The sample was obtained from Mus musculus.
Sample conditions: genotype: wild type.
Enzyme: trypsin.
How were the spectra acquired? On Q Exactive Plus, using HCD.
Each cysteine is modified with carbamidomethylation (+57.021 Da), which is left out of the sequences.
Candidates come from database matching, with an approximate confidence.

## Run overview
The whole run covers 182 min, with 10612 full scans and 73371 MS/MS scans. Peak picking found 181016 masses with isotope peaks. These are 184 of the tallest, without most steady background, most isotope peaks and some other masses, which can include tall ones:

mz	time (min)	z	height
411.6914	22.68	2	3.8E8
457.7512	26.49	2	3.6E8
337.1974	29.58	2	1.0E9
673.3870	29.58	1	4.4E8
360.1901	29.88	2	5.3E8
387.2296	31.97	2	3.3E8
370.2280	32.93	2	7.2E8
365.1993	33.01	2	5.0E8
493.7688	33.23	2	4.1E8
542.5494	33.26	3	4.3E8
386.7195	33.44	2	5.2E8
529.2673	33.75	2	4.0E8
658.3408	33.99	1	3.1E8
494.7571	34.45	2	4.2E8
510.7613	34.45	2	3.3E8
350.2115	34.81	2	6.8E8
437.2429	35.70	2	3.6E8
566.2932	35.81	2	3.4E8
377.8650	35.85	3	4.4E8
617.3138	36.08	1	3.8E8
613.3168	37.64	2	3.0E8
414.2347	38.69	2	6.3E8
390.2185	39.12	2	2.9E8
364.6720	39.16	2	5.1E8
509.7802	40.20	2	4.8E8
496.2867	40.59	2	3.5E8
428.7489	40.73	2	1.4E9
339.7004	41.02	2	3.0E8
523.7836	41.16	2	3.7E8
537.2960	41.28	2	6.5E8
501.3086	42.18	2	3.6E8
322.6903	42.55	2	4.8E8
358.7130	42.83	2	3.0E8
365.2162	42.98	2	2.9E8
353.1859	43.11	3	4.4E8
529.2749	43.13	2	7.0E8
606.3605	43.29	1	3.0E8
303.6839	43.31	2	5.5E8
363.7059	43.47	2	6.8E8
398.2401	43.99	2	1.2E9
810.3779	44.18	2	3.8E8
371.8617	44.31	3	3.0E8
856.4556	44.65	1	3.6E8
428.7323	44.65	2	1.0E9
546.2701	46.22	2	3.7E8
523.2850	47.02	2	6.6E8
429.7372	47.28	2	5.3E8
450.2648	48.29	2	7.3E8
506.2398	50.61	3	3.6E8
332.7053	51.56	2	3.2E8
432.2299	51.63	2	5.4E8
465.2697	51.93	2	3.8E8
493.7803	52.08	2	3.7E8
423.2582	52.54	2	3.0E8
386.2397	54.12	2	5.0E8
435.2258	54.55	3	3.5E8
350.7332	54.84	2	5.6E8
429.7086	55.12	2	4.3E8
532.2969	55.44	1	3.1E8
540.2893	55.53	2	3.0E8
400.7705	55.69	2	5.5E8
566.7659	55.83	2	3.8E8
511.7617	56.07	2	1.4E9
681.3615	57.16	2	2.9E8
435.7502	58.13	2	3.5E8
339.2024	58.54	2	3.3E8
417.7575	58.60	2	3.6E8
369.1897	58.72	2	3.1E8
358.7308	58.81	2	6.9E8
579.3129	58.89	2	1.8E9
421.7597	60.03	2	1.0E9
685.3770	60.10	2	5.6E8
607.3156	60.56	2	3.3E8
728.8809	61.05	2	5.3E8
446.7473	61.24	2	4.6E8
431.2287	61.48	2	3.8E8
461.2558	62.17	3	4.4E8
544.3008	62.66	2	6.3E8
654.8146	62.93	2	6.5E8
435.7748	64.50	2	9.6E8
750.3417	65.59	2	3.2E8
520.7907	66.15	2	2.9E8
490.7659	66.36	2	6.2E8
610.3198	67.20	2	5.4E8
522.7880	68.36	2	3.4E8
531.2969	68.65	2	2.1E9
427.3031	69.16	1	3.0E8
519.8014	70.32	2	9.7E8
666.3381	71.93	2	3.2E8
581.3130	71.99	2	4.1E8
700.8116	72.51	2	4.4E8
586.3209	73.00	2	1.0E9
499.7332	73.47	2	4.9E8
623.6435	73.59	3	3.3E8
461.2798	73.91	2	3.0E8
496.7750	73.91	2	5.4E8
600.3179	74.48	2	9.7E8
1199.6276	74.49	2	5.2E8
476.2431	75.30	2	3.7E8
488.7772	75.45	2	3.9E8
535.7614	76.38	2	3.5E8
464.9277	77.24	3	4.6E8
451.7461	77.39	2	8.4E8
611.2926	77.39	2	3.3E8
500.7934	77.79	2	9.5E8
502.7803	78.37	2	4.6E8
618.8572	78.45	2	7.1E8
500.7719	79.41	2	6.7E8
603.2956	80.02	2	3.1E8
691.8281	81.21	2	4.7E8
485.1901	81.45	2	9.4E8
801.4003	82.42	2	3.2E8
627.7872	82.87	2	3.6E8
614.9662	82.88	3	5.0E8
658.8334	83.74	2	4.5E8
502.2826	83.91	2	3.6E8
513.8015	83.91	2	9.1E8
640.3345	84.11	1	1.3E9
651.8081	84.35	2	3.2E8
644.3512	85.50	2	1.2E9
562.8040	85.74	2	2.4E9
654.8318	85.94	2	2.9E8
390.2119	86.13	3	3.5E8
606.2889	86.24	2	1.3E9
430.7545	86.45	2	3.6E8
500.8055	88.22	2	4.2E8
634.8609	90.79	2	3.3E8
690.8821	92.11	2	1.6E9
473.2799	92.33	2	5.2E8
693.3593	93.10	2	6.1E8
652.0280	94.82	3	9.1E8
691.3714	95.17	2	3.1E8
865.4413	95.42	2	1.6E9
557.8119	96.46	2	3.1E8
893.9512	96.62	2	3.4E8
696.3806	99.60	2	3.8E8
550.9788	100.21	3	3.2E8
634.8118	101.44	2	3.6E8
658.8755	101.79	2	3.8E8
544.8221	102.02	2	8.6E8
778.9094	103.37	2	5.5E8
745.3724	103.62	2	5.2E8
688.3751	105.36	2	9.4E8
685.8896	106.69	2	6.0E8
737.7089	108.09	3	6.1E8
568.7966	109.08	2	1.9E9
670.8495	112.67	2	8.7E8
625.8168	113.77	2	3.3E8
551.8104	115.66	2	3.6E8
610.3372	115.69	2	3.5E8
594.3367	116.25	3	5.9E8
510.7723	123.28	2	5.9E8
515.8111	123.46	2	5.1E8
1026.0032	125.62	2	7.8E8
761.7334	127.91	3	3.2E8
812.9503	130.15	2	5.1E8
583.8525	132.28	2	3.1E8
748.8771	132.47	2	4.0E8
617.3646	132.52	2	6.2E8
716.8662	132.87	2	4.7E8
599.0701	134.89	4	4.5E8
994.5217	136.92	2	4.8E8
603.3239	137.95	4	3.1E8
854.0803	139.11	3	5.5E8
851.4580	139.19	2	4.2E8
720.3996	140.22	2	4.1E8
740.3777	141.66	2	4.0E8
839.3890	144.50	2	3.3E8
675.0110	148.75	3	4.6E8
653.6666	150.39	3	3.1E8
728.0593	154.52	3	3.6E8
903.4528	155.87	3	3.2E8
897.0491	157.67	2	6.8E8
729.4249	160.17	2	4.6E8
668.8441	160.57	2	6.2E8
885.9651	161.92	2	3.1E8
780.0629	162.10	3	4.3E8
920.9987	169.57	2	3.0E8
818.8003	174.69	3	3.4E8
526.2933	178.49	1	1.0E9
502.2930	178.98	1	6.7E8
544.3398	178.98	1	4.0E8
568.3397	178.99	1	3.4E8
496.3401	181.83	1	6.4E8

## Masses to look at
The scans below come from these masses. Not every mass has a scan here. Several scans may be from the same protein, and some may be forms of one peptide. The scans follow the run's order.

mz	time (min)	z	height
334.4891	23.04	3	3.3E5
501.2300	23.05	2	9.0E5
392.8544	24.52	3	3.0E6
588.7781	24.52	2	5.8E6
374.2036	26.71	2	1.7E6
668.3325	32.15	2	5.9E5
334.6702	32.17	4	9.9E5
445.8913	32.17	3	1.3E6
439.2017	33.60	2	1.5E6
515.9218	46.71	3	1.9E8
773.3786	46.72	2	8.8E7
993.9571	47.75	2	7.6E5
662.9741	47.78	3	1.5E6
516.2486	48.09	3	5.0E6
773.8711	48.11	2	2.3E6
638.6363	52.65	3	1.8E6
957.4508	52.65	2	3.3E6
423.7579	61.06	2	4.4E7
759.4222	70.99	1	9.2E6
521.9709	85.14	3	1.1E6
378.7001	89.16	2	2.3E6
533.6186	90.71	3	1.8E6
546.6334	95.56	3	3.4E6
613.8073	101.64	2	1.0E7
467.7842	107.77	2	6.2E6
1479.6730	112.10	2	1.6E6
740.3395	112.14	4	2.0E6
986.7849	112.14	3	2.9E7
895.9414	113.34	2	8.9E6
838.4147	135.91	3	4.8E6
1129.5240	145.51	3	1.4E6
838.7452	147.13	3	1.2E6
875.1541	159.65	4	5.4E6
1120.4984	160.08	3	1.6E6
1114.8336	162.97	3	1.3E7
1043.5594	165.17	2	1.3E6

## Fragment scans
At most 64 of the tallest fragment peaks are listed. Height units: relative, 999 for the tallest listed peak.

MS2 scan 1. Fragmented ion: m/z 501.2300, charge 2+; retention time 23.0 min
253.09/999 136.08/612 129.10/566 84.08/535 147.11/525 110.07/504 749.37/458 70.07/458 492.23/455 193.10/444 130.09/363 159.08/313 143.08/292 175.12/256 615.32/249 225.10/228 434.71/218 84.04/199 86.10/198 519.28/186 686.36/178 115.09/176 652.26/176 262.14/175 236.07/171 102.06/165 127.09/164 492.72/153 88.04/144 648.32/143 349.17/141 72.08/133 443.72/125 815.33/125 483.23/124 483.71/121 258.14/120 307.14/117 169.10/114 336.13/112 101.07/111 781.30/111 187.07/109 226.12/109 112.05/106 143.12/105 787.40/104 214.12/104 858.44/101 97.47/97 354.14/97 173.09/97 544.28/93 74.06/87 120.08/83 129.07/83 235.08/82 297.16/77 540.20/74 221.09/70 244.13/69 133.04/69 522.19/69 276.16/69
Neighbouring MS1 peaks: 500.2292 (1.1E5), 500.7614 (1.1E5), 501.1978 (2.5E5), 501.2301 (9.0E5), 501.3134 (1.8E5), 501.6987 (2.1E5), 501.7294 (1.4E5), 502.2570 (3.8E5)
Potential peptides:
- DHTEGLSDK (0.99)
From: Methylmalonic aciduria type A homolog, mitochondrial (Mmaa, Q8C7H1)
Assigned peaks: 74.06 = imm T, 84.04 = imm E-H2O, 84.08 = imm K-NH3, 86.10 = imm L/I, 88.04 = a1, 102.06 = imm E, 110.07 = imm H, 129.10 = y1-H2O, 130.09 = y1-NH3, 147.11 = y1, 159.08 = internal EG-CO, 187.07 = internal EG, 225.10 = a2, 235.08 = b2-H2O, 244.13 = y2-H2O, 253.09 = b2, 258.14 = internal GLS, 262.14 = y2, 336.13 = b3-H2O, 349.17 = y3, 354.14 = b3, 434.71 = y8-H2O(2+), 443.72 = y8(2+), 492.23 = p-H2O(2+), 492.72 = p-NH3(2+), 519.28 = y5, 522.19 = b5-H2O, 540.20 = b5, 648.32 = y6, 749.37 = y7
Likely interfering peptide: AAATAANTGPR/2 at m/z 500.76, with 143.08 = b2, 175.12 = y1, 214.12 = b3, 544.28 = y5, 615.32 = y6, 686.36 = y7, 858.44 = y9

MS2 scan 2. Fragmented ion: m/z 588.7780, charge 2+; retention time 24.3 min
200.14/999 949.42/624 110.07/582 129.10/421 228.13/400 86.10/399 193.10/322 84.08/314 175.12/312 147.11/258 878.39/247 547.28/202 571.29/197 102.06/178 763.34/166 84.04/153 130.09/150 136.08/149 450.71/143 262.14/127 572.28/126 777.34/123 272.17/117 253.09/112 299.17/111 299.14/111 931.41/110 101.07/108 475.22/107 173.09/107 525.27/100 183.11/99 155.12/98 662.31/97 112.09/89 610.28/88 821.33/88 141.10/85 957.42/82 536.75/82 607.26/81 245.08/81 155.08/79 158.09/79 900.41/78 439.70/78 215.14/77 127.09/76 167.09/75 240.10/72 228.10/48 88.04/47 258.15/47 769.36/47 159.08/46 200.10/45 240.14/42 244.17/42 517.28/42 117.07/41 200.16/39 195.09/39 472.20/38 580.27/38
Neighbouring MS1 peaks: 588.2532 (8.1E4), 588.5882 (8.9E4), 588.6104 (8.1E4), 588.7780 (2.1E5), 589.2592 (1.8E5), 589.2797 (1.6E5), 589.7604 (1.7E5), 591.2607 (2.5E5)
Potential peptides:
- NIATDDERDK (0.99)
From: Sodium/potassium-transporting ATPase subunit beta-2 (Atp1b2, P14231)
Assigned peaks: 84.04 = imm E-H2O, 84.08 = imm K-NH3, 86.10 = imm L/I, 88.04 = imm D, 102.06 = imm E, 112.09 = imm R-NH3, 129.10 = y1-H2O, 130.09 = y1-NH3, 147.11 = y1, 155.08 = internal AT-H2O, 173.09 = internal AT, 200.14 = a2, 228.13 = b2, 245.08 = internal DE, 262.14 = y2, 299.17 = b3, 439.70 = y7(2+), 475.22 = y8(2+), 547.28 = y4, 580.27 = p-NH3(2+), 662.31 = y5, 777.34 = y6, 878.39 = y7, 931.41 = y8-H2O, 949.42 = y8

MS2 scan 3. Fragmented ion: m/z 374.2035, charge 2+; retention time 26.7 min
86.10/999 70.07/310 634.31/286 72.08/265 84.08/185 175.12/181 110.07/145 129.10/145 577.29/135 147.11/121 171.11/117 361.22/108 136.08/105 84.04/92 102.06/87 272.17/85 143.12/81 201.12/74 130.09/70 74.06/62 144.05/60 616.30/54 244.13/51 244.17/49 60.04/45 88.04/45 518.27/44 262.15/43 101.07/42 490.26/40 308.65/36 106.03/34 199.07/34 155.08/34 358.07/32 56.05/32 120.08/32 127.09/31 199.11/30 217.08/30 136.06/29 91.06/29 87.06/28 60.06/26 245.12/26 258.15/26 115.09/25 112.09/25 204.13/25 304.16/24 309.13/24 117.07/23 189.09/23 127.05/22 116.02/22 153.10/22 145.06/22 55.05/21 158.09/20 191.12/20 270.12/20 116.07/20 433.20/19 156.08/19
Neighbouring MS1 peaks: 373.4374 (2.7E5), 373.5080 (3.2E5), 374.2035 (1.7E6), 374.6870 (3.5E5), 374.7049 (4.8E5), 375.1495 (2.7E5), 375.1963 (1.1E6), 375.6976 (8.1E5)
Potential peptides:
- LGSEVSR (0.99)
From: RAB11-binding protein RELCH (Relch, Q148V7)
Assigned peaks: 60.04 = imm S, 72.08 = imm V, 84.04 = imm E-H2O, 86.10 = imm L/I, 102.06 = imm E, 112.09 = imm R-NH3, 117.07 = internal GS-CO, 127.05 = internal GS-H2O, 143.12 = a2, 145.06 = internal GS, 153.10 = b2-H2O, 158.09 = y1-NH3, 171.11 = b2, 175.12 = y1, 189.09 = internal SE-CO, 199.07 = internal SE-H2O, 217.08 = internal SE, 245.12 = y2-NH3, 258.15 = b3, 262.15 = y2, 308.65 = y6-H2O(2+), 361.22 = y3, 490.26 = y4, 577.29 = y5, 616.30 = y6-H2O, 634.31 = y6

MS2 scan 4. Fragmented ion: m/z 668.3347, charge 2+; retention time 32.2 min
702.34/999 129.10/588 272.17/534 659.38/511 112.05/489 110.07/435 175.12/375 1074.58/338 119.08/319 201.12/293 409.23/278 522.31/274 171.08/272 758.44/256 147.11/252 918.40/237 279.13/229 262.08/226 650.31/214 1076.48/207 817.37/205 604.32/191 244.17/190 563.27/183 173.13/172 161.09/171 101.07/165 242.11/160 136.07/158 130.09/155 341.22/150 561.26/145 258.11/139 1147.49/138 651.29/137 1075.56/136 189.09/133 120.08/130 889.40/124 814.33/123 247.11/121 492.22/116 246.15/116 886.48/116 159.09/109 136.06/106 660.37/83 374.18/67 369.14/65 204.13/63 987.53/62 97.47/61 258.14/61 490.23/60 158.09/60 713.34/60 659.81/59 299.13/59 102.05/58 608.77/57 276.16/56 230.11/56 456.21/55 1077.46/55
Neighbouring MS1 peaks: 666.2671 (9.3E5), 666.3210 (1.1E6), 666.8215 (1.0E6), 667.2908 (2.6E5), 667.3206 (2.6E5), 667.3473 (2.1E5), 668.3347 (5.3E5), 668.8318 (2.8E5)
Potential peptides:
- TCSTQVHLHPR (0.99)
From: Ubiquitin carboxyl-terminal hydrolase CYLD (Cyld, Q80TQ2)
Assigned peaks: 101.07 = imm Q, 110.07 = imm H, 158.09 = y1-NH3, 175.12 = y1, 262.08 = b2, 272.17 = y2, 409.23 = y3, 522.31 = y4, 659.38 = y5, 758.44 = y6, 987.53 = y8, 1074.58 = y9

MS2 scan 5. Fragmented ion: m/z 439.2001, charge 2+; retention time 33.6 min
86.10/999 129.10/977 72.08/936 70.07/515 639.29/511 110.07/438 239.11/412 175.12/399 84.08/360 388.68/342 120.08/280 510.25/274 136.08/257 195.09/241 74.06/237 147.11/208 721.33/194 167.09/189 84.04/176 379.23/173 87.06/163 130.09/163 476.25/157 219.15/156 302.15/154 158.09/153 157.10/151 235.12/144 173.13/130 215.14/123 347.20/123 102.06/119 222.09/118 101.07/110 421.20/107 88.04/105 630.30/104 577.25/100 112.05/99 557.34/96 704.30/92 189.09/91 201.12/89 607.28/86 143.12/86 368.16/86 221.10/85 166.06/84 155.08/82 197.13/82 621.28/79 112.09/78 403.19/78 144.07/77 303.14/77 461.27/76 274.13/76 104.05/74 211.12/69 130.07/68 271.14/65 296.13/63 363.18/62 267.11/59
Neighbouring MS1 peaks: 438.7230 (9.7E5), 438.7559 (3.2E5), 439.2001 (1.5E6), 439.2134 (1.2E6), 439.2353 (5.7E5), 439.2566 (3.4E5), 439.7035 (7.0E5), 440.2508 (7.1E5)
Potential peptides:
- THQ[Deamidated]FMGR (0.99)
From: Sodium/potassium-transporting ATPase subunit beta-2 (Atp1b2, P14231)
Assigned peaks: 74.06 = a1, 104.05 = imm M, 110.07 = imm H, 112.09 = imm R-NH3, 120.08 = imm F, 158.09 = y1-NH3, 175.12 = y1, 211.12 = a2, 221.10 = b2-H2O, 239.11 = b2, 363.18 = y3, 368.16 = b3, 388.68 = y6(2+), 510.25 = y4, 639.29 = y5

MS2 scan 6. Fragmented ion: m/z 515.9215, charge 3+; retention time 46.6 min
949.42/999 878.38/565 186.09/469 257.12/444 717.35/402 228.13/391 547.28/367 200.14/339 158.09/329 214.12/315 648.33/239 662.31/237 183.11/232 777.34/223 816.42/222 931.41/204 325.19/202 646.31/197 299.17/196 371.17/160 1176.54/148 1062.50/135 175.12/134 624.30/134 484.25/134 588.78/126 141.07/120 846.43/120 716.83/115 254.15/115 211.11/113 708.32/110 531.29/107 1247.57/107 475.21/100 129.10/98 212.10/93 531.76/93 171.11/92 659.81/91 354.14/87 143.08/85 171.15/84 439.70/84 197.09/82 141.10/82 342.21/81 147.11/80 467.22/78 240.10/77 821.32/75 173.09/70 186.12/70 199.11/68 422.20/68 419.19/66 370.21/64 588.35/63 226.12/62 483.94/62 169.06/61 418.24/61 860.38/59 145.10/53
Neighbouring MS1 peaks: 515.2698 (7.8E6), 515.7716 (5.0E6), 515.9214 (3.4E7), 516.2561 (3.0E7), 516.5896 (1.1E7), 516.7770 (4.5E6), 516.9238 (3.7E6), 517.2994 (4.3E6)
Against scan 2, this peptide measures about 369.20 Da heavier. Recurring here: that scan's y1, y4, y5, y6, y7, y7(2+) and y8. Shifted by that mass, divided by the ion's charge: scan 2's y8(2+) to 659.81 (y12(2+) here).
Potential peptides:
- INAANIATDDERDK (0.99)
From: Sodium/potassium-transporting ATPase subunit beta-2 (Atp1b2, P14231)
Assigned peaks: 129.10 = y1-H2O, 143.08 = internal AA, 145.10 = internal AT-CO, 147.11 = y1, 158.09 = internal NA-CO, 173.09 = internal AT, 186.09 = internal NA, 200.14 = a2, 211.11 = b2-NH3, 228.13 = b2, 257.12 = internal NAA, 299.17 = b3, 342.21 = a4, 370.21 = b4, 371.17 = internal NAAN, 418.24 = y3, 439.70 = y7(2+), 467.22 = b5-NH3, 484.25 = b5, 531.76 = y9(2+), 547.28 = y4, 588.78 = y10(2+), 624.30 = y11(2+), 659.81 = y12(2+), 662.31 = y5, 708.32 = y13-NH3(2+), 716.83 = y13(2+), 777.34 = y6, 860.38 = y7-H2O, 878.38 = y7, 931.41 = y8-H2O, 949.42 = y8, 1062.50 = y9, 1176.54 = y10, 1247.57 = y11

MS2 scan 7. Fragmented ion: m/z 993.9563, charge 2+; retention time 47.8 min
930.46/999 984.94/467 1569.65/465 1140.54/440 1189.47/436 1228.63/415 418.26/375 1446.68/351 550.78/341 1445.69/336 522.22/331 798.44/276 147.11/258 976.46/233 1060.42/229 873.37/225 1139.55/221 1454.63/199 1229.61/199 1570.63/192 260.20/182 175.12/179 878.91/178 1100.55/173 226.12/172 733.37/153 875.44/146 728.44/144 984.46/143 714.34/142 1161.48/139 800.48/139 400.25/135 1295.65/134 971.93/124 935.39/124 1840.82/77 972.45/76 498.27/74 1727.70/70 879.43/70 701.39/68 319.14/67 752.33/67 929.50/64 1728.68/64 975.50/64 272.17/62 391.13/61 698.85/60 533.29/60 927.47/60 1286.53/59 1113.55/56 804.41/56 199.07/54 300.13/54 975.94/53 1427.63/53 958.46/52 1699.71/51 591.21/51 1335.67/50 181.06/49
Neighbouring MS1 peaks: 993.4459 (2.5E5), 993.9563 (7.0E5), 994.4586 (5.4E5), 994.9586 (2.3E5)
Potential peptides:
- TECAETPRDEPPADGTLK (0.99)
From: Serine/threonine-protein phosphatase 5 (Ppp5c, Q60676)
Assigned peaks: 147.11 = y1, 260.20 = y2, 391.13 = b3, 400.25 = y4-H2O, 418.26 = y4, 522.22 = b9-NH3(2+), 533.29 = y5, 591.21 = b5, 698.85 = y13(2+), 701.39 = y7, 798.44 = y8, 878.91 = y16(2+), 927.47 = y9, 984.94 = p-H2O(2+), 1060.42 = b9, 1161.48 = a10, 1189.47 = b10, 1286.53 = b11, 1295.65 = y12, 1454.63 = b13, 1569.65 = b14, 1699.71 = a16, 1727.70 = b16, 1840.82 = b17

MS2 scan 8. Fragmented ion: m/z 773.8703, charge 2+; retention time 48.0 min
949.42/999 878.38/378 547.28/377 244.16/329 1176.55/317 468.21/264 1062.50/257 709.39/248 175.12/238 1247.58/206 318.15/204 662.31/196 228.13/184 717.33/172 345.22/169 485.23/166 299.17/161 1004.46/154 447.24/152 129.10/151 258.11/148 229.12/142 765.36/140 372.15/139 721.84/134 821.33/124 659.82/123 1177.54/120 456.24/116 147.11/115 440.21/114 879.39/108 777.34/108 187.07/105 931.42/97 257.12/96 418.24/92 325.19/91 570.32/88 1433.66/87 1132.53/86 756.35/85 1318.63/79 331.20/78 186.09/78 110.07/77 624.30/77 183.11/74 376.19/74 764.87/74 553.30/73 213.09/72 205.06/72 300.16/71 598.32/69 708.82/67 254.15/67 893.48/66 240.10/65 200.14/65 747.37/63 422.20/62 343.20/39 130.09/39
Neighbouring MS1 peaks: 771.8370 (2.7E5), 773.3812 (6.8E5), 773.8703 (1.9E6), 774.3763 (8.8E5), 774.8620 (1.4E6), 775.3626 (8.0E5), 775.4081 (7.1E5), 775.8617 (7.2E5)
Against scan 6, this peptide measures about 0.98 Da heavier. Shared peaks include that scan's y6, y7, y8, y9, y10, y11, y11(2+) and y12(2+). Shifted by that mass, divided by the ion's charge: scan 6's b2 to 229.12, b3 to 300.16, b5 to 485.23, y13(2+) to 717.33.
Potential peptides:
- IN[Deamidated]AANIATDDERDK (0.99)
From: Sodium/potassium-transporting ATPase subunit beta-2 (Atp1b2, P14231)
Assigned peaks: 129.10 = y1-H2O, 130.09 = y1-NH3, 147.11 = y1, 186.09 = internal AN, 187.07 = internal N[Deamidated]A, 200.14 = internal NI-CO, 228.13 = internal NI, 229.12 = b2, 257.12 = internal AAN, 258.11 = internal N[Deamidated]AA, 299.17 = internal ANI, 300.16 = b3, 372.15 = internal N[Deamidated]AAN, 418.24 = y3, 468.21 = b5-NH3, 485.23 = b5, 547.28 = y4, 570.32 = a6, 598.32 = b6, 624.30 = y11(2+), 659.82 = y12(2+), 662.31 = y5, 708.82 = y13-NH3(2+), 717.33 = y13(2+), 764.87 = p-H2O(2+), 765.36 = p-NH3(2+), 777.34 = y6, 878.38 = y7, 931.42 = y8-H2O, 949.42 = y8, 1062.50 = y9, 1176.55 = y10, 1247.58 = y11, 1318.63 = y12, 1433.66 = y13

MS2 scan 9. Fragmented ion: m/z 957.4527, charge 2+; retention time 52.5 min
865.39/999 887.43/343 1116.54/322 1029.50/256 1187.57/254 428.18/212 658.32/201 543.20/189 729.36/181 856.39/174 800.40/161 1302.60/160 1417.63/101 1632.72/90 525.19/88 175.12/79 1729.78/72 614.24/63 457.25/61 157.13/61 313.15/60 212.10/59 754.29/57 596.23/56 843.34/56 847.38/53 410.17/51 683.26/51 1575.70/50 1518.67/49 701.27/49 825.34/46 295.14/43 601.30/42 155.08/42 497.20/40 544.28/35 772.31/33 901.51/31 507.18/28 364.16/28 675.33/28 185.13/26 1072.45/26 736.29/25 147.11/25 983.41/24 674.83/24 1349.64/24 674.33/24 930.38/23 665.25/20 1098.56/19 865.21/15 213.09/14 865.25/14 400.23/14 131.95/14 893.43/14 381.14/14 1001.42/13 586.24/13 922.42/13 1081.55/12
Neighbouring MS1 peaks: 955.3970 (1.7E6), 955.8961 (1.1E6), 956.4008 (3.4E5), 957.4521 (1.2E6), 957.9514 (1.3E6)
Potential peptides:
- ALPGGTDN[Deamidated]ASAASAAGGSGPQR (0.99)
From: Neuronal pentraxin receptor (Nptxr, Q99J85)
Assigned peaks: 155.08 = internal PG, 157.13 = a2, 175.12 = y1, 185.13 = b2, 212.10 = internal PGG, 313.15 = internal PGGT, 400.23 = y3, 428.18 = internal PGGTD, 457.25 = y4, 543.20 = internal PGGTDN[Deamidated], 544.28 = y5, 601.30 = y6, 658.32 = y7, 729.36 = y8, 800.40 = y9, 856.39 = y20-H2O(2+), 865.39 = y20(2+), 887.43 = y10, 1029.50 = y12, 1116.54 = y13, 1187.57 = y14, 1302.60 = y15, 1417.63 = y16, 1518.67 = y17, 1575.70 = y18, 1632.72 = y19, 1729.78 = y20

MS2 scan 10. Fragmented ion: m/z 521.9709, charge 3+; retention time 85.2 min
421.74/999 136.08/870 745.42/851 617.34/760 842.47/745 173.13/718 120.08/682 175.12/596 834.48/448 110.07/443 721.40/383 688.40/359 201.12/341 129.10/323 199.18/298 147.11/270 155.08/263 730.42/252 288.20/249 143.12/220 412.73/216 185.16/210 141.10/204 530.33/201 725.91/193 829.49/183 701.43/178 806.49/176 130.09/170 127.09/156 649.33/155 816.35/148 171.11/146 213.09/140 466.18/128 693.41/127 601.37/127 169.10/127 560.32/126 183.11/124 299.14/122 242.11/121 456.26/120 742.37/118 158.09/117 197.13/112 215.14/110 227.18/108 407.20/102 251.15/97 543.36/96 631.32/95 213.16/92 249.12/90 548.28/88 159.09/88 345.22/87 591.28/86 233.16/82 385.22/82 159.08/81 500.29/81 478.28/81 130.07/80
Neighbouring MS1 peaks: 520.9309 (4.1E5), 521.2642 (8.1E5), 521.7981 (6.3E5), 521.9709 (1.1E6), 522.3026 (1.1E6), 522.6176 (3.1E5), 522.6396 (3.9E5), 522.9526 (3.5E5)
Potential peptides:
- LGERPPALLGSQGLR (0.99)
From: Neurexin-2 (Nrxn2, E9Q7X7)
Assigned peaks: 143.12 = a2, 158.09 = y1-NH3, 171.11 = b2, 175.12 = y1, 288.20 = y2, 345.22 = y3, 456.26 = b4, 560.32 = y5, 617.34 = y6, 688.40 = y13-H2O(2+), 693.41 = a7, 721.40 = b7, 725.91 = y14(2+), 730.42 = y7, 806.49 = a8, 834.48 = b8

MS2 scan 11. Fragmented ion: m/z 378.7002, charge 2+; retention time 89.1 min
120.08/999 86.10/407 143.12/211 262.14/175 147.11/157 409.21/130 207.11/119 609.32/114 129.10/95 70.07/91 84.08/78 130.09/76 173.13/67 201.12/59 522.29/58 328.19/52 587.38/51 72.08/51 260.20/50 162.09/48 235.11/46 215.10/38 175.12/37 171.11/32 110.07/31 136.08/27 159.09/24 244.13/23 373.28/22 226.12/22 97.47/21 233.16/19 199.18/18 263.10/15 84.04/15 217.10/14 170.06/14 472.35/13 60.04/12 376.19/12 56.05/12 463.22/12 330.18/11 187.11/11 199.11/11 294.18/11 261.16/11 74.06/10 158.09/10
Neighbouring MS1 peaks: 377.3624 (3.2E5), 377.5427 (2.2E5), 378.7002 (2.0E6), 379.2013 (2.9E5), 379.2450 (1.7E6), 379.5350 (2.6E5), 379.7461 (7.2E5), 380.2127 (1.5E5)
Potential peptides:
- VPPSDNK (0.90)
From: Sorbin and SH3 domain containing 1 (Sorbs1, A0A668KL65)
Assigned peaks: 60.04 = imm S, 70.07 = imm P, 72.08 = imm V, 84.08 = imm K-NH3, 129.10 = y1-H2O, 130.09 = y1-NH3, 147.11 = y1, 244.13 = y2-NH3, 261.16 = y2, 294.18 = b3, 376.19 = y3, 463.22 = y4

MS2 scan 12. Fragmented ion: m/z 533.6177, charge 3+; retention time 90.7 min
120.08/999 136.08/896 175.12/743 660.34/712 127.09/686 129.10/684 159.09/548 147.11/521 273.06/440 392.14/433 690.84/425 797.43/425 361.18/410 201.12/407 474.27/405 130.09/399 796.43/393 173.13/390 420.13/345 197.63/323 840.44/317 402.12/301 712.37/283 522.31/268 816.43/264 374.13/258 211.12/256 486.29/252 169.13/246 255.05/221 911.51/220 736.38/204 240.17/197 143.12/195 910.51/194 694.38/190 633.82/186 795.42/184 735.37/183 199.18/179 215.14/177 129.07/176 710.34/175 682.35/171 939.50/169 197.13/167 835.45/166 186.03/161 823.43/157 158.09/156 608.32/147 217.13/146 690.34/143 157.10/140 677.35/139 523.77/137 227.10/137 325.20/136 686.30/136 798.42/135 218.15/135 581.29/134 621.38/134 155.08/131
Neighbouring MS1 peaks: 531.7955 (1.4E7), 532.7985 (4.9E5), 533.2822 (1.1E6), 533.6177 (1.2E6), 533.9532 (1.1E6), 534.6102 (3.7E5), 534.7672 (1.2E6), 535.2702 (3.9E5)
Potential peptides:
- ARPPPYTGVWLGER (0.99)
From: Octanoyl-[acyl-carrier-protein]:protein N-octanoyltransferase LIPT2, mitochondrial (Lipt2, Q9D009)
Assigned peaks: 136.08 = imm Y, 158.09 = y1-NH3, 159.09 = imm W, 175.12 = y1, 211.12 = b2-NH3, 325.20 = b3, 361.18 = y3, 474.27 = y4, 660.34 = y5, 677.35 = y12-H2O(2+), 798.42 = y7-H2O, 816.43 = y7, 840.44 = b8, 911.51 = a9, 939.50 = b9

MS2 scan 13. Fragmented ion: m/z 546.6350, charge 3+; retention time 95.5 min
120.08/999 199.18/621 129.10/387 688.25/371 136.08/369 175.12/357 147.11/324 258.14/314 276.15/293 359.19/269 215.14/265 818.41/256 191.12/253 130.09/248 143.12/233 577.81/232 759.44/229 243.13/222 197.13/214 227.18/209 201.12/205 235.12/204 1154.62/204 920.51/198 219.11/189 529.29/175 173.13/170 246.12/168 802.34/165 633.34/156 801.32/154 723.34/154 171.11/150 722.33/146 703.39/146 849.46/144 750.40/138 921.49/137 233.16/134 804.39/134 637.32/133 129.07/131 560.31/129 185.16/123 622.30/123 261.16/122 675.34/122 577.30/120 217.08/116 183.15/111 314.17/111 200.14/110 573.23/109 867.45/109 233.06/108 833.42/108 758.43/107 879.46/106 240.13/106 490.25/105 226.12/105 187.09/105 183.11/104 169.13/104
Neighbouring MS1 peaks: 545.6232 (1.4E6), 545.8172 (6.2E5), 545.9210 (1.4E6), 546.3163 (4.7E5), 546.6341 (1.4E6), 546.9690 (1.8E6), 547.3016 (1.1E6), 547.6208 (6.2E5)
Potential peptides:
- ILEQPHAVLFVDEK (0.99)
From: Ubiquitin carboxyl-terminal hydrolase CYLD (Cyld, Q80TQ2)
Assigned peaks: 120.08 = imm F, 129.10 = y1-H2O, 130.09 = y1-NH3, 147.11 = y1, 187.09 = y3-H2O(2+), 199.18 = a2, 227.18 = b2, 258.14 = y2-H2O, 276.15 = y2, 490.25 = y4, 529.29 = y9(2+), 577.81 = y10(2+), 633.34 = y11-NH3(2+), 637.32 = y5, 750.40 = y6, 849.46 = y7, 920.51 = y8, 1154.62 = y10

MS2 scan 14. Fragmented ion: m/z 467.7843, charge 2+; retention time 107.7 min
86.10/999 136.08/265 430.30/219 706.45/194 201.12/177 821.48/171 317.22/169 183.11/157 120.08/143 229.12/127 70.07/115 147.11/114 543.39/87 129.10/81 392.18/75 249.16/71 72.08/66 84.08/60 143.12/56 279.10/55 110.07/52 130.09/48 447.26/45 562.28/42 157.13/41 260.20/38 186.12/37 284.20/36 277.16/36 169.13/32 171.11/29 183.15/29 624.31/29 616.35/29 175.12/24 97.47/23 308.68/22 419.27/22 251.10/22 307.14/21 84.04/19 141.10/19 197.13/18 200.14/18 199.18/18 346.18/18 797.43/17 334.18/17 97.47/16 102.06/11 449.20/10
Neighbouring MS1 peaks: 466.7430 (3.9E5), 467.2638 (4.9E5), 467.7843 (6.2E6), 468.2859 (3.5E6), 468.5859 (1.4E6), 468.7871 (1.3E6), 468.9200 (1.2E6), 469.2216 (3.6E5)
Potential peptides:
- LDYILGLK (0.99)
From: Small ribosomal subunit protein uS4 (Rps9, Q6ZWN5)
Assigned peaks: 84.08 = imm K-NH3, 86.10 = imm L/I, 129.10 = y1-H2O, 130.09 = y1-NH3, 136.08 = imm Y, 143.12 = internal LG-CO, 147.11 = y1, 171.11 = internal LG, 201.12 = a2, 229.12 = b2, 249.16 = internal YI-CO, 251.10 = internal DY-CO, 260.20 = y2, 277.16 = internal YI, 279.10 = internal DY, 284.20 = internal ILG, 317.22 = y3, 392.18 = b3, 430.30 = y4, 447.26 = internal YILG, 543.39 = y5, 706.45 = y6, 821.48 = y7

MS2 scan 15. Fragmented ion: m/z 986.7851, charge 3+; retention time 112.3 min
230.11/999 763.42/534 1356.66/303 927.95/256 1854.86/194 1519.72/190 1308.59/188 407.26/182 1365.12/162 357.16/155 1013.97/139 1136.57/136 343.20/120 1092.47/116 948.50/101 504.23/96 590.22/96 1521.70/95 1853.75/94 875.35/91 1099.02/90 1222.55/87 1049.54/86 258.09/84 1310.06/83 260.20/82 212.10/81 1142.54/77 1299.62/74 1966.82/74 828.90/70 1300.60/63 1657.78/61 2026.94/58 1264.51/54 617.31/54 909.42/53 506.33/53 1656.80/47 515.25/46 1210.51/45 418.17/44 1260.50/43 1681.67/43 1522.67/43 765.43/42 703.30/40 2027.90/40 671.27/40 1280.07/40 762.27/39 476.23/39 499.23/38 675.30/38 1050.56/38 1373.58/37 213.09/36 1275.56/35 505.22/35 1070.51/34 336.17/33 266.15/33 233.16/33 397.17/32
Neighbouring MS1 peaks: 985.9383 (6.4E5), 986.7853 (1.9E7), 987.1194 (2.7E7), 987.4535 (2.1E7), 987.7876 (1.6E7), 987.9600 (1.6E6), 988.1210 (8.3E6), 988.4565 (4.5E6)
Potential peptides:
- TQLGDCSGIGDPTHYGYSTGQPCVFIK (0.99)
From: Sodium/potassium-transporting ATPase subunit beta-2 (Atp1b2, P14231)
Assigned peaks: 212.10 = b2-H2O, 213.09 = b2-NH3, 230.11 = b2, 258.09 = internal PC, 260.20 = y2, 336.17 = internal PTH, 343.20 = b3, 357.16 = internal PCV, 407.26 = y3, 418.17 = internal CSGI, 499.23 = internal PTHY, 504.23 = internal PCVF, 506.33 = y4, 515.25 = b5, 617.31 = internal PCVFI, 763.42 = y6, 828.90 = y14(2+), 927.95 = y16(2+), 948.50 = y8, 1013.97 = y18(2+), 1049.54 = y9, 1070.51 = y19(2+), 1099.02 = y20(2+), 1136.57 = y10, 1142.54 = y21(2+), 1222.55 = y22(2+), 1280.07 = y23(2+), 1308.59 = y24(2+), 1356.66 = y12, 1365.12 = y25(2+), 1519.72 = y13, 2026.94 = y18

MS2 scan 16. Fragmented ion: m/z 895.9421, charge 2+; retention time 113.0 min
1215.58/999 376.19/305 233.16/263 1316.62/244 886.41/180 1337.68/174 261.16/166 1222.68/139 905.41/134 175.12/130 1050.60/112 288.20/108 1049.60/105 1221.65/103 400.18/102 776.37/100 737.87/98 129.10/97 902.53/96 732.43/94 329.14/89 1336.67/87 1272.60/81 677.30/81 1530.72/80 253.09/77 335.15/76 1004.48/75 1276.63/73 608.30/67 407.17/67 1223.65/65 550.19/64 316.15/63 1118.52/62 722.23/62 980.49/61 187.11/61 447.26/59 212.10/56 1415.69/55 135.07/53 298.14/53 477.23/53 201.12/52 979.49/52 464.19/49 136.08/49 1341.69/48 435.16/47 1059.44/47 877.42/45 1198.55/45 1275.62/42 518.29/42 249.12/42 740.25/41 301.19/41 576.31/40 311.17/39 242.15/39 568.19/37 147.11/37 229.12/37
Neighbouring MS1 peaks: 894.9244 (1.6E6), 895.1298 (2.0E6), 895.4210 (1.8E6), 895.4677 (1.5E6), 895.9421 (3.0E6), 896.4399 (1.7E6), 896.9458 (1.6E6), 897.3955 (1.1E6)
Potential peptides:
- FLN[Deamidated]VTPNVEVNVECR (0.99)
From: Sodium/potassium-transporting ATPase subunit beta-2 (Atp1b2, P14231)
Assigned peaks: 175.12 = y1, 201.12 = internal VT, 212.10 = internal PN, 229.12 = internal LN[Deamidated], 233.16 = a2, 261.16 = b2, 298.14 = internal N[Deamidated]VT-H2O, 311.17 = internal PNV, 316.15 = internal N[Deamidated]VT, 335.15 = y2, 376.19 = b3, 464.19 = y3, 576.31 = b5, 608.30 = y10(2+), 677.30 = y5, 776.37 = y6, 905.41 = y7, 1004.48 = y8, 1118.52 = y9, 1198.55 = y10-NH3, 1215.58 = y10, 1316.62 = y11, 1415.69 = y12, 1530.72 = y13

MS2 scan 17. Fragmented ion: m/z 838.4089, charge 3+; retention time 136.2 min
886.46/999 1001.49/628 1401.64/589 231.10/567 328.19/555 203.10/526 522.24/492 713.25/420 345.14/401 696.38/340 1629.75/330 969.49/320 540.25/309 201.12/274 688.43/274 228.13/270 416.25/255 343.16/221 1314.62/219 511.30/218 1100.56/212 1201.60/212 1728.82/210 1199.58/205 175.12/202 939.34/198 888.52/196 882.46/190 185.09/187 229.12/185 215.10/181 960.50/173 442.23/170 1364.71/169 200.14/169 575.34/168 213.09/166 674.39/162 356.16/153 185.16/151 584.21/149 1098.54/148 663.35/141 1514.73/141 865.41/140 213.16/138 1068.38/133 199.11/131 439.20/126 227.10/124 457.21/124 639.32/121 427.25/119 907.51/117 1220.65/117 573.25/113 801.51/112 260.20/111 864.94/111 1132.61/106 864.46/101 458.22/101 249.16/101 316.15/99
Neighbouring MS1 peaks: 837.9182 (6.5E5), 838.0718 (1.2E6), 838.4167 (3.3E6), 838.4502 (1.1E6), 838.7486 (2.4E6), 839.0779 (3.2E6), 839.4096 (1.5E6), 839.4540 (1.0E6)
Potential peptides:
- TENLDVIVN[Deamidated]ISDTESWGQHVQK (0.98)
From: Sodium/potassium-transporting ATPase subunit beta-2 (Atp1b2, P14231)
Assigned peaks: 203.10 = a2, 213.09 = b2-H2O, 231.10 = b2, 316.15 = internal N[Deamidated]IS, 328.19 = internal LDV, 343.16 = internal NLD, 345.14 = b3, 427.25 = internal DVIV, 442.23 = internal NLDV, 458.22 = b4, 511.30 = y4, 573.25 = b5, 696.38 = y6, 882.46 = y7, 969.49 = y8, 1098.54 = y9, 1199.58 = y10, 1401.64 = y12, 1514.73 = y13, 1629.75 = y14, 1728.82 = y15

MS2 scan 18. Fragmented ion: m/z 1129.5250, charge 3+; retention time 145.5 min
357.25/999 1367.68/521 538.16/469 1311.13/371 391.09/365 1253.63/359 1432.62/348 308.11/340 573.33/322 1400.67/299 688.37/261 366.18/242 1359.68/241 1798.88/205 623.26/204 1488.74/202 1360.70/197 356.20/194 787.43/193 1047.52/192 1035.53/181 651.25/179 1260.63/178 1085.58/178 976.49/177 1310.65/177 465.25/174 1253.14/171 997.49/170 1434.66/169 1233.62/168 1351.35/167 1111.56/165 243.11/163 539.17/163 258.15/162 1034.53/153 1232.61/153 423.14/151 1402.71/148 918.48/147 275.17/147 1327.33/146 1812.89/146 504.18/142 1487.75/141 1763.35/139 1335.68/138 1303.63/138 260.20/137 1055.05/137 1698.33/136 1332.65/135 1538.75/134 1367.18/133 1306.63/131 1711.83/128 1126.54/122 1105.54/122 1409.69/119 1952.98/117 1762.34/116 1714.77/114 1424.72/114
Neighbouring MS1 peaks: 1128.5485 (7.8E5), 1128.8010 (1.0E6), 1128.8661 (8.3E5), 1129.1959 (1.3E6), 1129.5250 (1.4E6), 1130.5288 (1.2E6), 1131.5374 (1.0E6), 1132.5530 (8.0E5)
Potential peptides:
- FCDDILDSYFRPGPGGVSPAGQEMVDANLQK with an M+3 precursor (0.95)
From: Metaxin (Mtx3, D3YTP3)
Assigned peaks: 258.15 = y2-NH3, 275.17 = y2, 308.11 = b2, 356.20 = internal NLQ, 366.18 = internal PGPGG, 423.14 = b3, 465.25 = internal PGPGGV, 538.16 = b4, 573.33 = y5, 623.26 = a5, 651.25 = b5, 688.37 = y6, 787.43 = y7, 918.48 = y8, 976.49 = y20(2+), 1047.52 = y9, 1232.61 = y11, 1233.62 = y11+i, 1253.14 = y24(2+), 1253.63 = y24(2+)+i, 1303.63 = y12, 1310.65 = y25(2+), 1367.18 = y26(2+), 1367.68 = y26(2+)+i, 1400.67 = y13, 1432.62 = b11, 1487.75 = y14, 1488.74 = y14+i, 1538.75 = y29(2+)

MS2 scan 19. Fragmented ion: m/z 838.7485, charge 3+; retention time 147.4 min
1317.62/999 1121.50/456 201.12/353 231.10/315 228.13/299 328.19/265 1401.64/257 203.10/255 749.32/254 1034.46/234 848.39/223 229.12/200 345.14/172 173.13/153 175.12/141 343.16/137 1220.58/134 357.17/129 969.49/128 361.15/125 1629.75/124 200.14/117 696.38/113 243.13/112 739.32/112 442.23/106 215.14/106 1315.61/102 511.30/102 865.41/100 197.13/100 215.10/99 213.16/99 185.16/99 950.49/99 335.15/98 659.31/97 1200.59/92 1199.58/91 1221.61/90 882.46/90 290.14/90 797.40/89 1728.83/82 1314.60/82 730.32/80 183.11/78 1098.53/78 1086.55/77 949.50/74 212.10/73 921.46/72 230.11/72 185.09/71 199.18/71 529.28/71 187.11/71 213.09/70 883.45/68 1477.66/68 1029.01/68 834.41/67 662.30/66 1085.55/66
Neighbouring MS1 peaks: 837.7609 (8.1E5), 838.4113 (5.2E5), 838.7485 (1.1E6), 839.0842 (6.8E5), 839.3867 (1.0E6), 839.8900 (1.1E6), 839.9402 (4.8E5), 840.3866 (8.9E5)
Potential peptides:
- TENLDVIVN[Deamidated]ISDTESWGQHVQK with an M+1 precursor (0.85)
- none of these (0.15)
From: Sodium/potassium-transporting ATPase subunit beta-2 (Atp1b2, P14231)
Assigned peaks: 203.10 = a2, 213.09 = b2-H2O, 231.10 = b2, 328.19 = internal LDV, 343.16 = internal NLD, 345.14 = b3, 442.23 = internal NLDV, 511.30 = y4, 696.38 = y6, 882.46 = y7, 921.46 = y16(2+), 969.49 = y8, 1098.53 = y9, 1199.58 = y10, 1200.59 = y10+i, 1314.60 = y11, 1315.61 = y11+i, 1401.64 = y12, 1629.75 = y14, 1728.83 = y15

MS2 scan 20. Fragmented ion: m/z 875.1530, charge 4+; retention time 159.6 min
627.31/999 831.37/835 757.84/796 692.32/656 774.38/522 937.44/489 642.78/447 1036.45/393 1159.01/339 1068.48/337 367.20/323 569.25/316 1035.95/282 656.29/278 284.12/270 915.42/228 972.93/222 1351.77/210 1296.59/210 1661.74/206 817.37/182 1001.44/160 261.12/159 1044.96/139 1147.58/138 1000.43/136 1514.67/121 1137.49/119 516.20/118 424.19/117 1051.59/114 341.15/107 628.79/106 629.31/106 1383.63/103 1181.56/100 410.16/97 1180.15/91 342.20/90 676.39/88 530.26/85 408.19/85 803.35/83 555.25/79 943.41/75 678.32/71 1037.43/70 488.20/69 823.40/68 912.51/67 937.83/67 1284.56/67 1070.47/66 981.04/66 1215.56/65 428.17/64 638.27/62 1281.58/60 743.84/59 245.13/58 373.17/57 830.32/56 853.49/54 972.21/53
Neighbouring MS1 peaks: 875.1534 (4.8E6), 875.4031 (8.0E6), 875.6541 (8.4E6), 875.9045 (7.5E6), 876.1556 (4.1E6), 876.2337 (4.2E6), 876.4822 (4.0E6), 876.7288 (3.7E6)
Potential peptides:
- RDEDAENLGHFVMFPAN[Deamidated]GSIDLMYFPYYGK (0.98)
From: Sodium/potassium-transporting ATPase subunit beta-2 (Atp1b2, P14231)
Assigned peaks: 245.13 = internal FP, 261.12 = internal PY, 284.12 = internal PAN[Deamidated], 341.15 = internal PAN[Deamidated]G, 342.20 = internal IDL, 367.20 = y3, 373.17 = internal N[Deamidated]GSI, 408.19 = internal YFP, 424.19 = internal PYY, 428.17 = internal PAN[Deamidated]GS, 516.20 = b4, 530.26 = y4, 569.25 = b10(2+), 627.31 = y5, 642.78 = b11(2+), 692.32 = b12(2+), 757.84 = b13(2+), 774.38 = y6, 830.32 = b7, 831.37 = b14(2+), 915.42 = b16(2+), 937.44 = y7, 943.41 = b8, 972.93 = b17(2+), 1000.43 = b9, 1001.44 = b18(2+), 1035.95 = b19-H2O(2+), 1036.45 = b19-NH3(2+), 1044.96 = b19(2+), 1068.48 = y8, 1137.49 = b10, 1159.01 = b21(2+), 1181.56 = y9, 1215.56 = b22(2+), 1284.56 = b11, 1296.59 = y10, 1383.63 = b12, 1514.67 = b13, 1661.74 = b14

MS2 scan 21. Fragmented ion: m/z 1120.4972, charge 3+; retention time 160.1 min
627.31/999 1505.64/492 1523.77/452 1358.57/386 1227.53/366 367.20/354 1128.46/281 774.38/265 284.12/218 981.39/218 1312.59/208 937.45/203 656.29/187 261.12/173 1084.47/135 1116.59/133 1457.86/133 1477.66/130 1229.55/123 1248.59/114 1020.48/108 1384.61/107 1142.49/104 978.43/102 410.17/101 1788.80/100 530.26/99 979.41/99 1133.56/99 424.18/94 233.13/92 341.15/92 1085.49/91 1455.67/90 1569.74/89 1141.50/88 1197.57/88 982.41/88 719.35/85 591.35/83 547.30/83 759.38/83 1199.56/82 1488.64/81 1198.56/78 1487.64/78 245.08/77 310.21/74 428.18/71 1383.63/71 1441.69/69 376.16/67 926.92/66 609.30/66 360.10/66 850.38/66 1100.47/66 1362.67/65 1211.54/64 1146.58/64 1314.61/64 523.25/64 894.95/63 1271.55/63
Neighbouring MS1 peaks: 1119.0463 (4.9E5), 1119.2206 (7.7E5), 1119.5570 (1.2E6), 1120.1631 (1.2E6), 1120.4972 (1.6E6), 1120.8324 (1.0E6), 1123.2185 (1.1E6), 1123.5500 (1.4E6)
Potential peptides:
- DEDAENLGHFVMFPAN[Deamidated]GSIDLM[Oxidation]YFPYYGK with an M+2 precursor (0.90)
From: Sodium/potassium-transporting ATPase subunit beta-2 (Atp1b2, P14231)
Assigned peaks: 233.13 = internal PY-CO, 245.08 = b2, 261.12 = internal PY, 284.12 = internal PAN[Deamidated], 341.15 = internal PAN[Deamidated]G, 360.10 = b3, 367.20 = y3, 376.16 = internal DLM[Oxidation], 424.18 = internal PYY, 428.18 = internal PAN[Deamidated]GS, 530.26 = y4, 627.31 = y5, 774.38 = y6, 926.92 = y16(2+), 937.45 = y7, 981.39 = b9, 1020.48 = y8-CH4SO, 1084.47 = y8, 1128.46 = b10, 1133.56 = y9-CH4SO, 1197.57 = y9, 1227.53 = b11, 1248.59 = y10-CH4SO, 1312.59 = y10, 1358.57 = b12, 1455.67 = y25-NH3(2+), 1505.64 = b13, 1569.74 = y13

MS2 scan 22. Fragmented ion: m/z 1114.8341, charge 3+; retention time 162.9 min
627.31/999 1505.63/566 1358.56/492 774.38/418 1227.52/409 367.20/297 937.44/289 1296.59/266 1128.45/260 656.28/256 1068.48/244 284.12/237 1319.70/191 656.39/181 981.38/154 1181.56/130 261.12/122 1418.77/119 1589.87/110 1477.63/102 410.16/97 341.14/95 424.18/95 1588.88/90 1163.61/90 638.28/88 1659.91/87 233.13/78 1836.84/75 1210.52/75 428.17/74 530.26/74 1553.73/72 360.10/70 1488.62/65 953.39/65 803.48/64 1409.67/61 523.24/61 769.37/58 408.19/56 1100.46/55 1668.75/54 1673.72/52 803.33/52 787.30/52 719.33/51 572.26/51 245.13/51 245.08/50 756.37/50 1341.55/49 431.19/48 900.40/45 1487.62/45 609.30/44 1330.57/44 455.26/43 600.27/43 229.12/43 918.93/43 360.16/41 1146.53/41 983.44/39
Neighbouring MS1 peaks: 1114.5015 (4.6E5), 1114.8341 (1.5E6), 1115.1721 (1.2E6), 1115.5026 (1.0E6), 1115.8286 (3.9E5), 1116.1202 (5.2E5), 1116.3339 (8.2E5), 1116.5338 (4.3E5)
Potential peptides:
- DEDAENLGHFVMFPAN[Deamidated]GSIDLMYFPYYGK with an M+1 precursor (0.90)
From: Sodium/potassium-transporting ATPase subunit beta-2 (Atp1b2, P14231)
Assigned peaks: 229.12 = internal ID, 233.13 = internal PY-CO, 245.08 = b2, 245.13 = internal FP, 261.12 = internal PY, 284.12 = internal PAN[Deamidated], 341.14 = internal PAN[Deamidated]G, 360.10 = b3, 360.16 = internal DLM, 367.20 = y3, 408.19 = internal YFP, 424.18 = internal PYY, 428.17 = internal PAN[Deamidated]GS, 431.19 = internal FPAN[Deamidated], 530.26 = y4, 627.31 = y5, 774.38 = y6, 787.30 = b7, 918.93 = y16(2+), 937.44 = y7, 953.39 = a9, 981.38 = b9, 983.44 = y17-H2O(2+), 1068.48 = y8, 1100.46 = a10, 1128.45 = b10, 1181.56 = y9, 1227.52 = b11, 1296.59 = y10, 1330.57 = a12, 1341.55 = b12-NH3, 1358.56 = b12, 1409.67 = y11, 1477.63 = a13, 1487.62 = b13-H2O, 1488.62 = b13-H2O+i, 1505.63 = b13, 1553.73 = y13, 1668.75 = y14, 1673.72 = b15, 1836.84 = y16

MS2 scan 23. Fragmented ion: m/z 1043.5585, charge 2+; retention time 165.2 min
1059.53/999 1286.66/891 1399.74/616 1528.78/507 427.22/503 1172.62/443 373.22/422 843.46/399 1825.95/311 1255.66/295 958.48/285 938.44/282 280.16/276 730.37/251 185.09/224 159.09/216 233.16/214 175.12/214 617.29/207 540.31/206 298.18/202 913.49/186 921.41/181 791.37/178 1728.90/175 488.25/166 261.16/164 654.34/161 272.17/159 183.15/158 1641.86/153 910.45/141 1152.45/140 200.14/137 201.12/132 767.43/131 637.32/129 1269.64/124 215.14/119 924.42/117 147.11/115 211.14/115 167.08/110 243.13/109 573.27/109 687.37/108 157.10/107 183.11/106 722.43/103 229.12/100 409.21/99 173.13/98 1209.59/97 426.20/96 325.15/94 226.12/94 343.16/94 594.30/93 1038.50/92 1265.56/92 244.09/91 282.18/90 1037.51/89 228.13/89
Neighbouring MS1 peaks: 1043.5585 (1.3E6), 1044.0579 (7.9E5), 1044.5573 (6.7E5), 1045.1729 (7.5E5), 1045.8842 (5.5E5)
Potential peptides:
- IFPSLELNITDLLEDTPR (0.99)
From: Ubiquitin carboxyl-terminal hydrolase CYLD (Cyld, Q80TQ2)
Assigned peaks: 157.10 = internal PS-CO, 167.08 = internal PS-H2O, 173.13 = internal SL-CO, 175.12 = y1, 183.11 = internal SL-H2O, 185.09 = internal PS, 200.14 = internal LN-CO, 201.12 = internal SL, 215.14 = internal IT, 228.13 = internal LN, 229.12 = internal DL, 233.16 = a2, 243.13 = internal LE, 261.16 = b2, 272.17 = y2, 280.16 = internal PSL-H2O, 298.18 = internal PSL, 373.22 = y3, 427.22 = internal PSLE, 488.25 = y4, 540.31 = internal PSLEL, 617.29 = y5, 654.34 = internal PSLELN, 687.37 = b6, 730.37 = y6, 843.46 = y7, 913.49 = y16(2+), 958.48 = y8, 1059.53 = y9, 1172.62 = y10, 1269.64 = y11-NH3, 1286.66 = y11, 1399.74 = y12, 1528.78 = y13, 1641.86 = y14, 1728.90 = y15, 1825.95 = y16

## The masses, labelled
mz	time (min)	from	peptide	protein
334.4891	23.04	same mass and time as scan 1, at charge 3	DHTEGLSDK	Mmaa
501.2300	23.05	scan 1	DHTEGLSDK	Mmaa
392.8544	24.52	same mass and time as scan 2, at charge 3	NIATDDERDK	Atp1b2
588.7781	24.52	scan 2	NIATDDERDK	Atp1b2
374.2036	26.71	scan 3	LGSEVSR	Relch
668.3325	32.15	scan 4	TCSTQVHLHPR	Cyld
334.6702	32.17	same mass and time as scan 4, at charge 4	TCSTQVHLHPR	Cyld
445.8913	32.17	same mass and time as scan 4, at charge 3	TCSTQVHLHPR	Cyld
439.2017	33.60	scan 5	THQ[Deamidated]FMGR	Atp1b2
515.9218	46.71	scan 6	INAANIATDDERDK	Atp1b2
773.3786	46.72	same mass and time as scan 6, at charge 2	INAANIATDDERDK	Atp1b2
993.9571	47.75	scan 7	TECAETPRDEPPADGTLK	Ppp5c
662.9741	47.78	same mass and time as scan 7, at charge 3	TECAETPRDEPPADGTLK	Ppp5c
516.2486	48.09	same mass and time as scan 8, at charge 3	IN[Deamidated]AANIATDDERDK	Atp1b2
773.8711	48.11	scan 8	IN[Deamidated]AANIATDDERDK	Atp1b2
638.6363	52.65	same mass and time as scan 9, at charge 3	ALPGGTDN[Deamidated]ASAASAAGGSGPQR	Nptxr
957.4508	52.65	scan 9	ALPGGTDN[Deamidated]ASAASAAGGSGPQR	Nptxr
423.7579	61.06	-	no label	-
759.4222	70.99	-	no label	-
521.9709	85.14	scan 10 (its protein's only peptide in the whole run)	LGERPPALLGSQGLR	Nrxn2 (rests on one peptide)
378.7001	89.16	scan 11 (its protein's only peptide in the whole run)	VPPSDNK	Sorbs1 (rests on one peptide)
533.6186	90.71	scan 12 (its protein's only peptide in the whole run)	ARPPPYTGVWLGER	Lipt2 (rests on one peptide)
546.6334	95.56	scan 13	ILEQPHAVLFVDEK	Cyld
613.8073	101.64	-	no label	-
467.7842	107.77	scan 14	LDYILGLK	Rps9
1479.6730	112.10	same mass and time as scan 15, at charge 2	TQLGDCSGIGDPTHYGYSTGQPCVFIK	Atp1b2
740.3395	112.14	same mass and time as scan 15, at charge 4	TQLGDCSGIGDPTHYGYSTGQPCVFIK	Atp1b2
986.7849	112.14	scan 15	TQLGDCSGIGDPTHYGYSTGQPCVFIK	Atp1b2
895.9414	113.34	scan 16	FLN[Deamidated]VTPNVEVNVECR	Atp1b2
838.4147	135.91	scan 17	TENLDVIVN[Deamidated]ISDTESWGQHVQK	Atp1b2
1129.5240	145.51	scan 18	FCDDILDSYFRPGPGGVSPAGQEMVDANLQK with an M+3 precursor	Mtx3
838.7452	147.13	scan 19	TENLDVIVN[Deamidated]ISDTESWGQHVQK with an M+1 precursor	Atp1b2
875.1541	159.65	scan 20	RDEDAENLGHFVMFPAN[Deamidated]GSIDLMYFPYYGK	Atp1b2
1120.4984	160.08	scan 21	DEDAENLGHFVMFPAN[Deamidated]GSIDLM[Oxidation]YFPYYGK with an M+2 precursor	Atp1b2
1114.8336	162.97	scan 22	DEDAENLGHFVMFPAN[Deamidated]GSIDLMYFPYYGK with an M+1 precursor	Atp1b2
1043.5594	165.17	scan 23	IFPSLELNITDLLEDTPR	Cyld

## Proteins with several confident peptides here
- Scans 2, 5, 6, 8, 15, 16, 17, 19, 20, 21 and 22: 8 peptides of Sodium/potassium-transporting ATPase subunit beta-2 (Atp1b2, P14231). These scans cover residues 26-32, 88-109, 155-181, 204-233 and 248-276 of its 290 residues.
- Scans 4, 13 and 23: 3 peptides of Ubiquitin carboxyl-terminal hydrolase CYLD (Cyld, Q80TQ2). These scans cover residues 74-87, 765-782 and 815-825 of its 952 residues.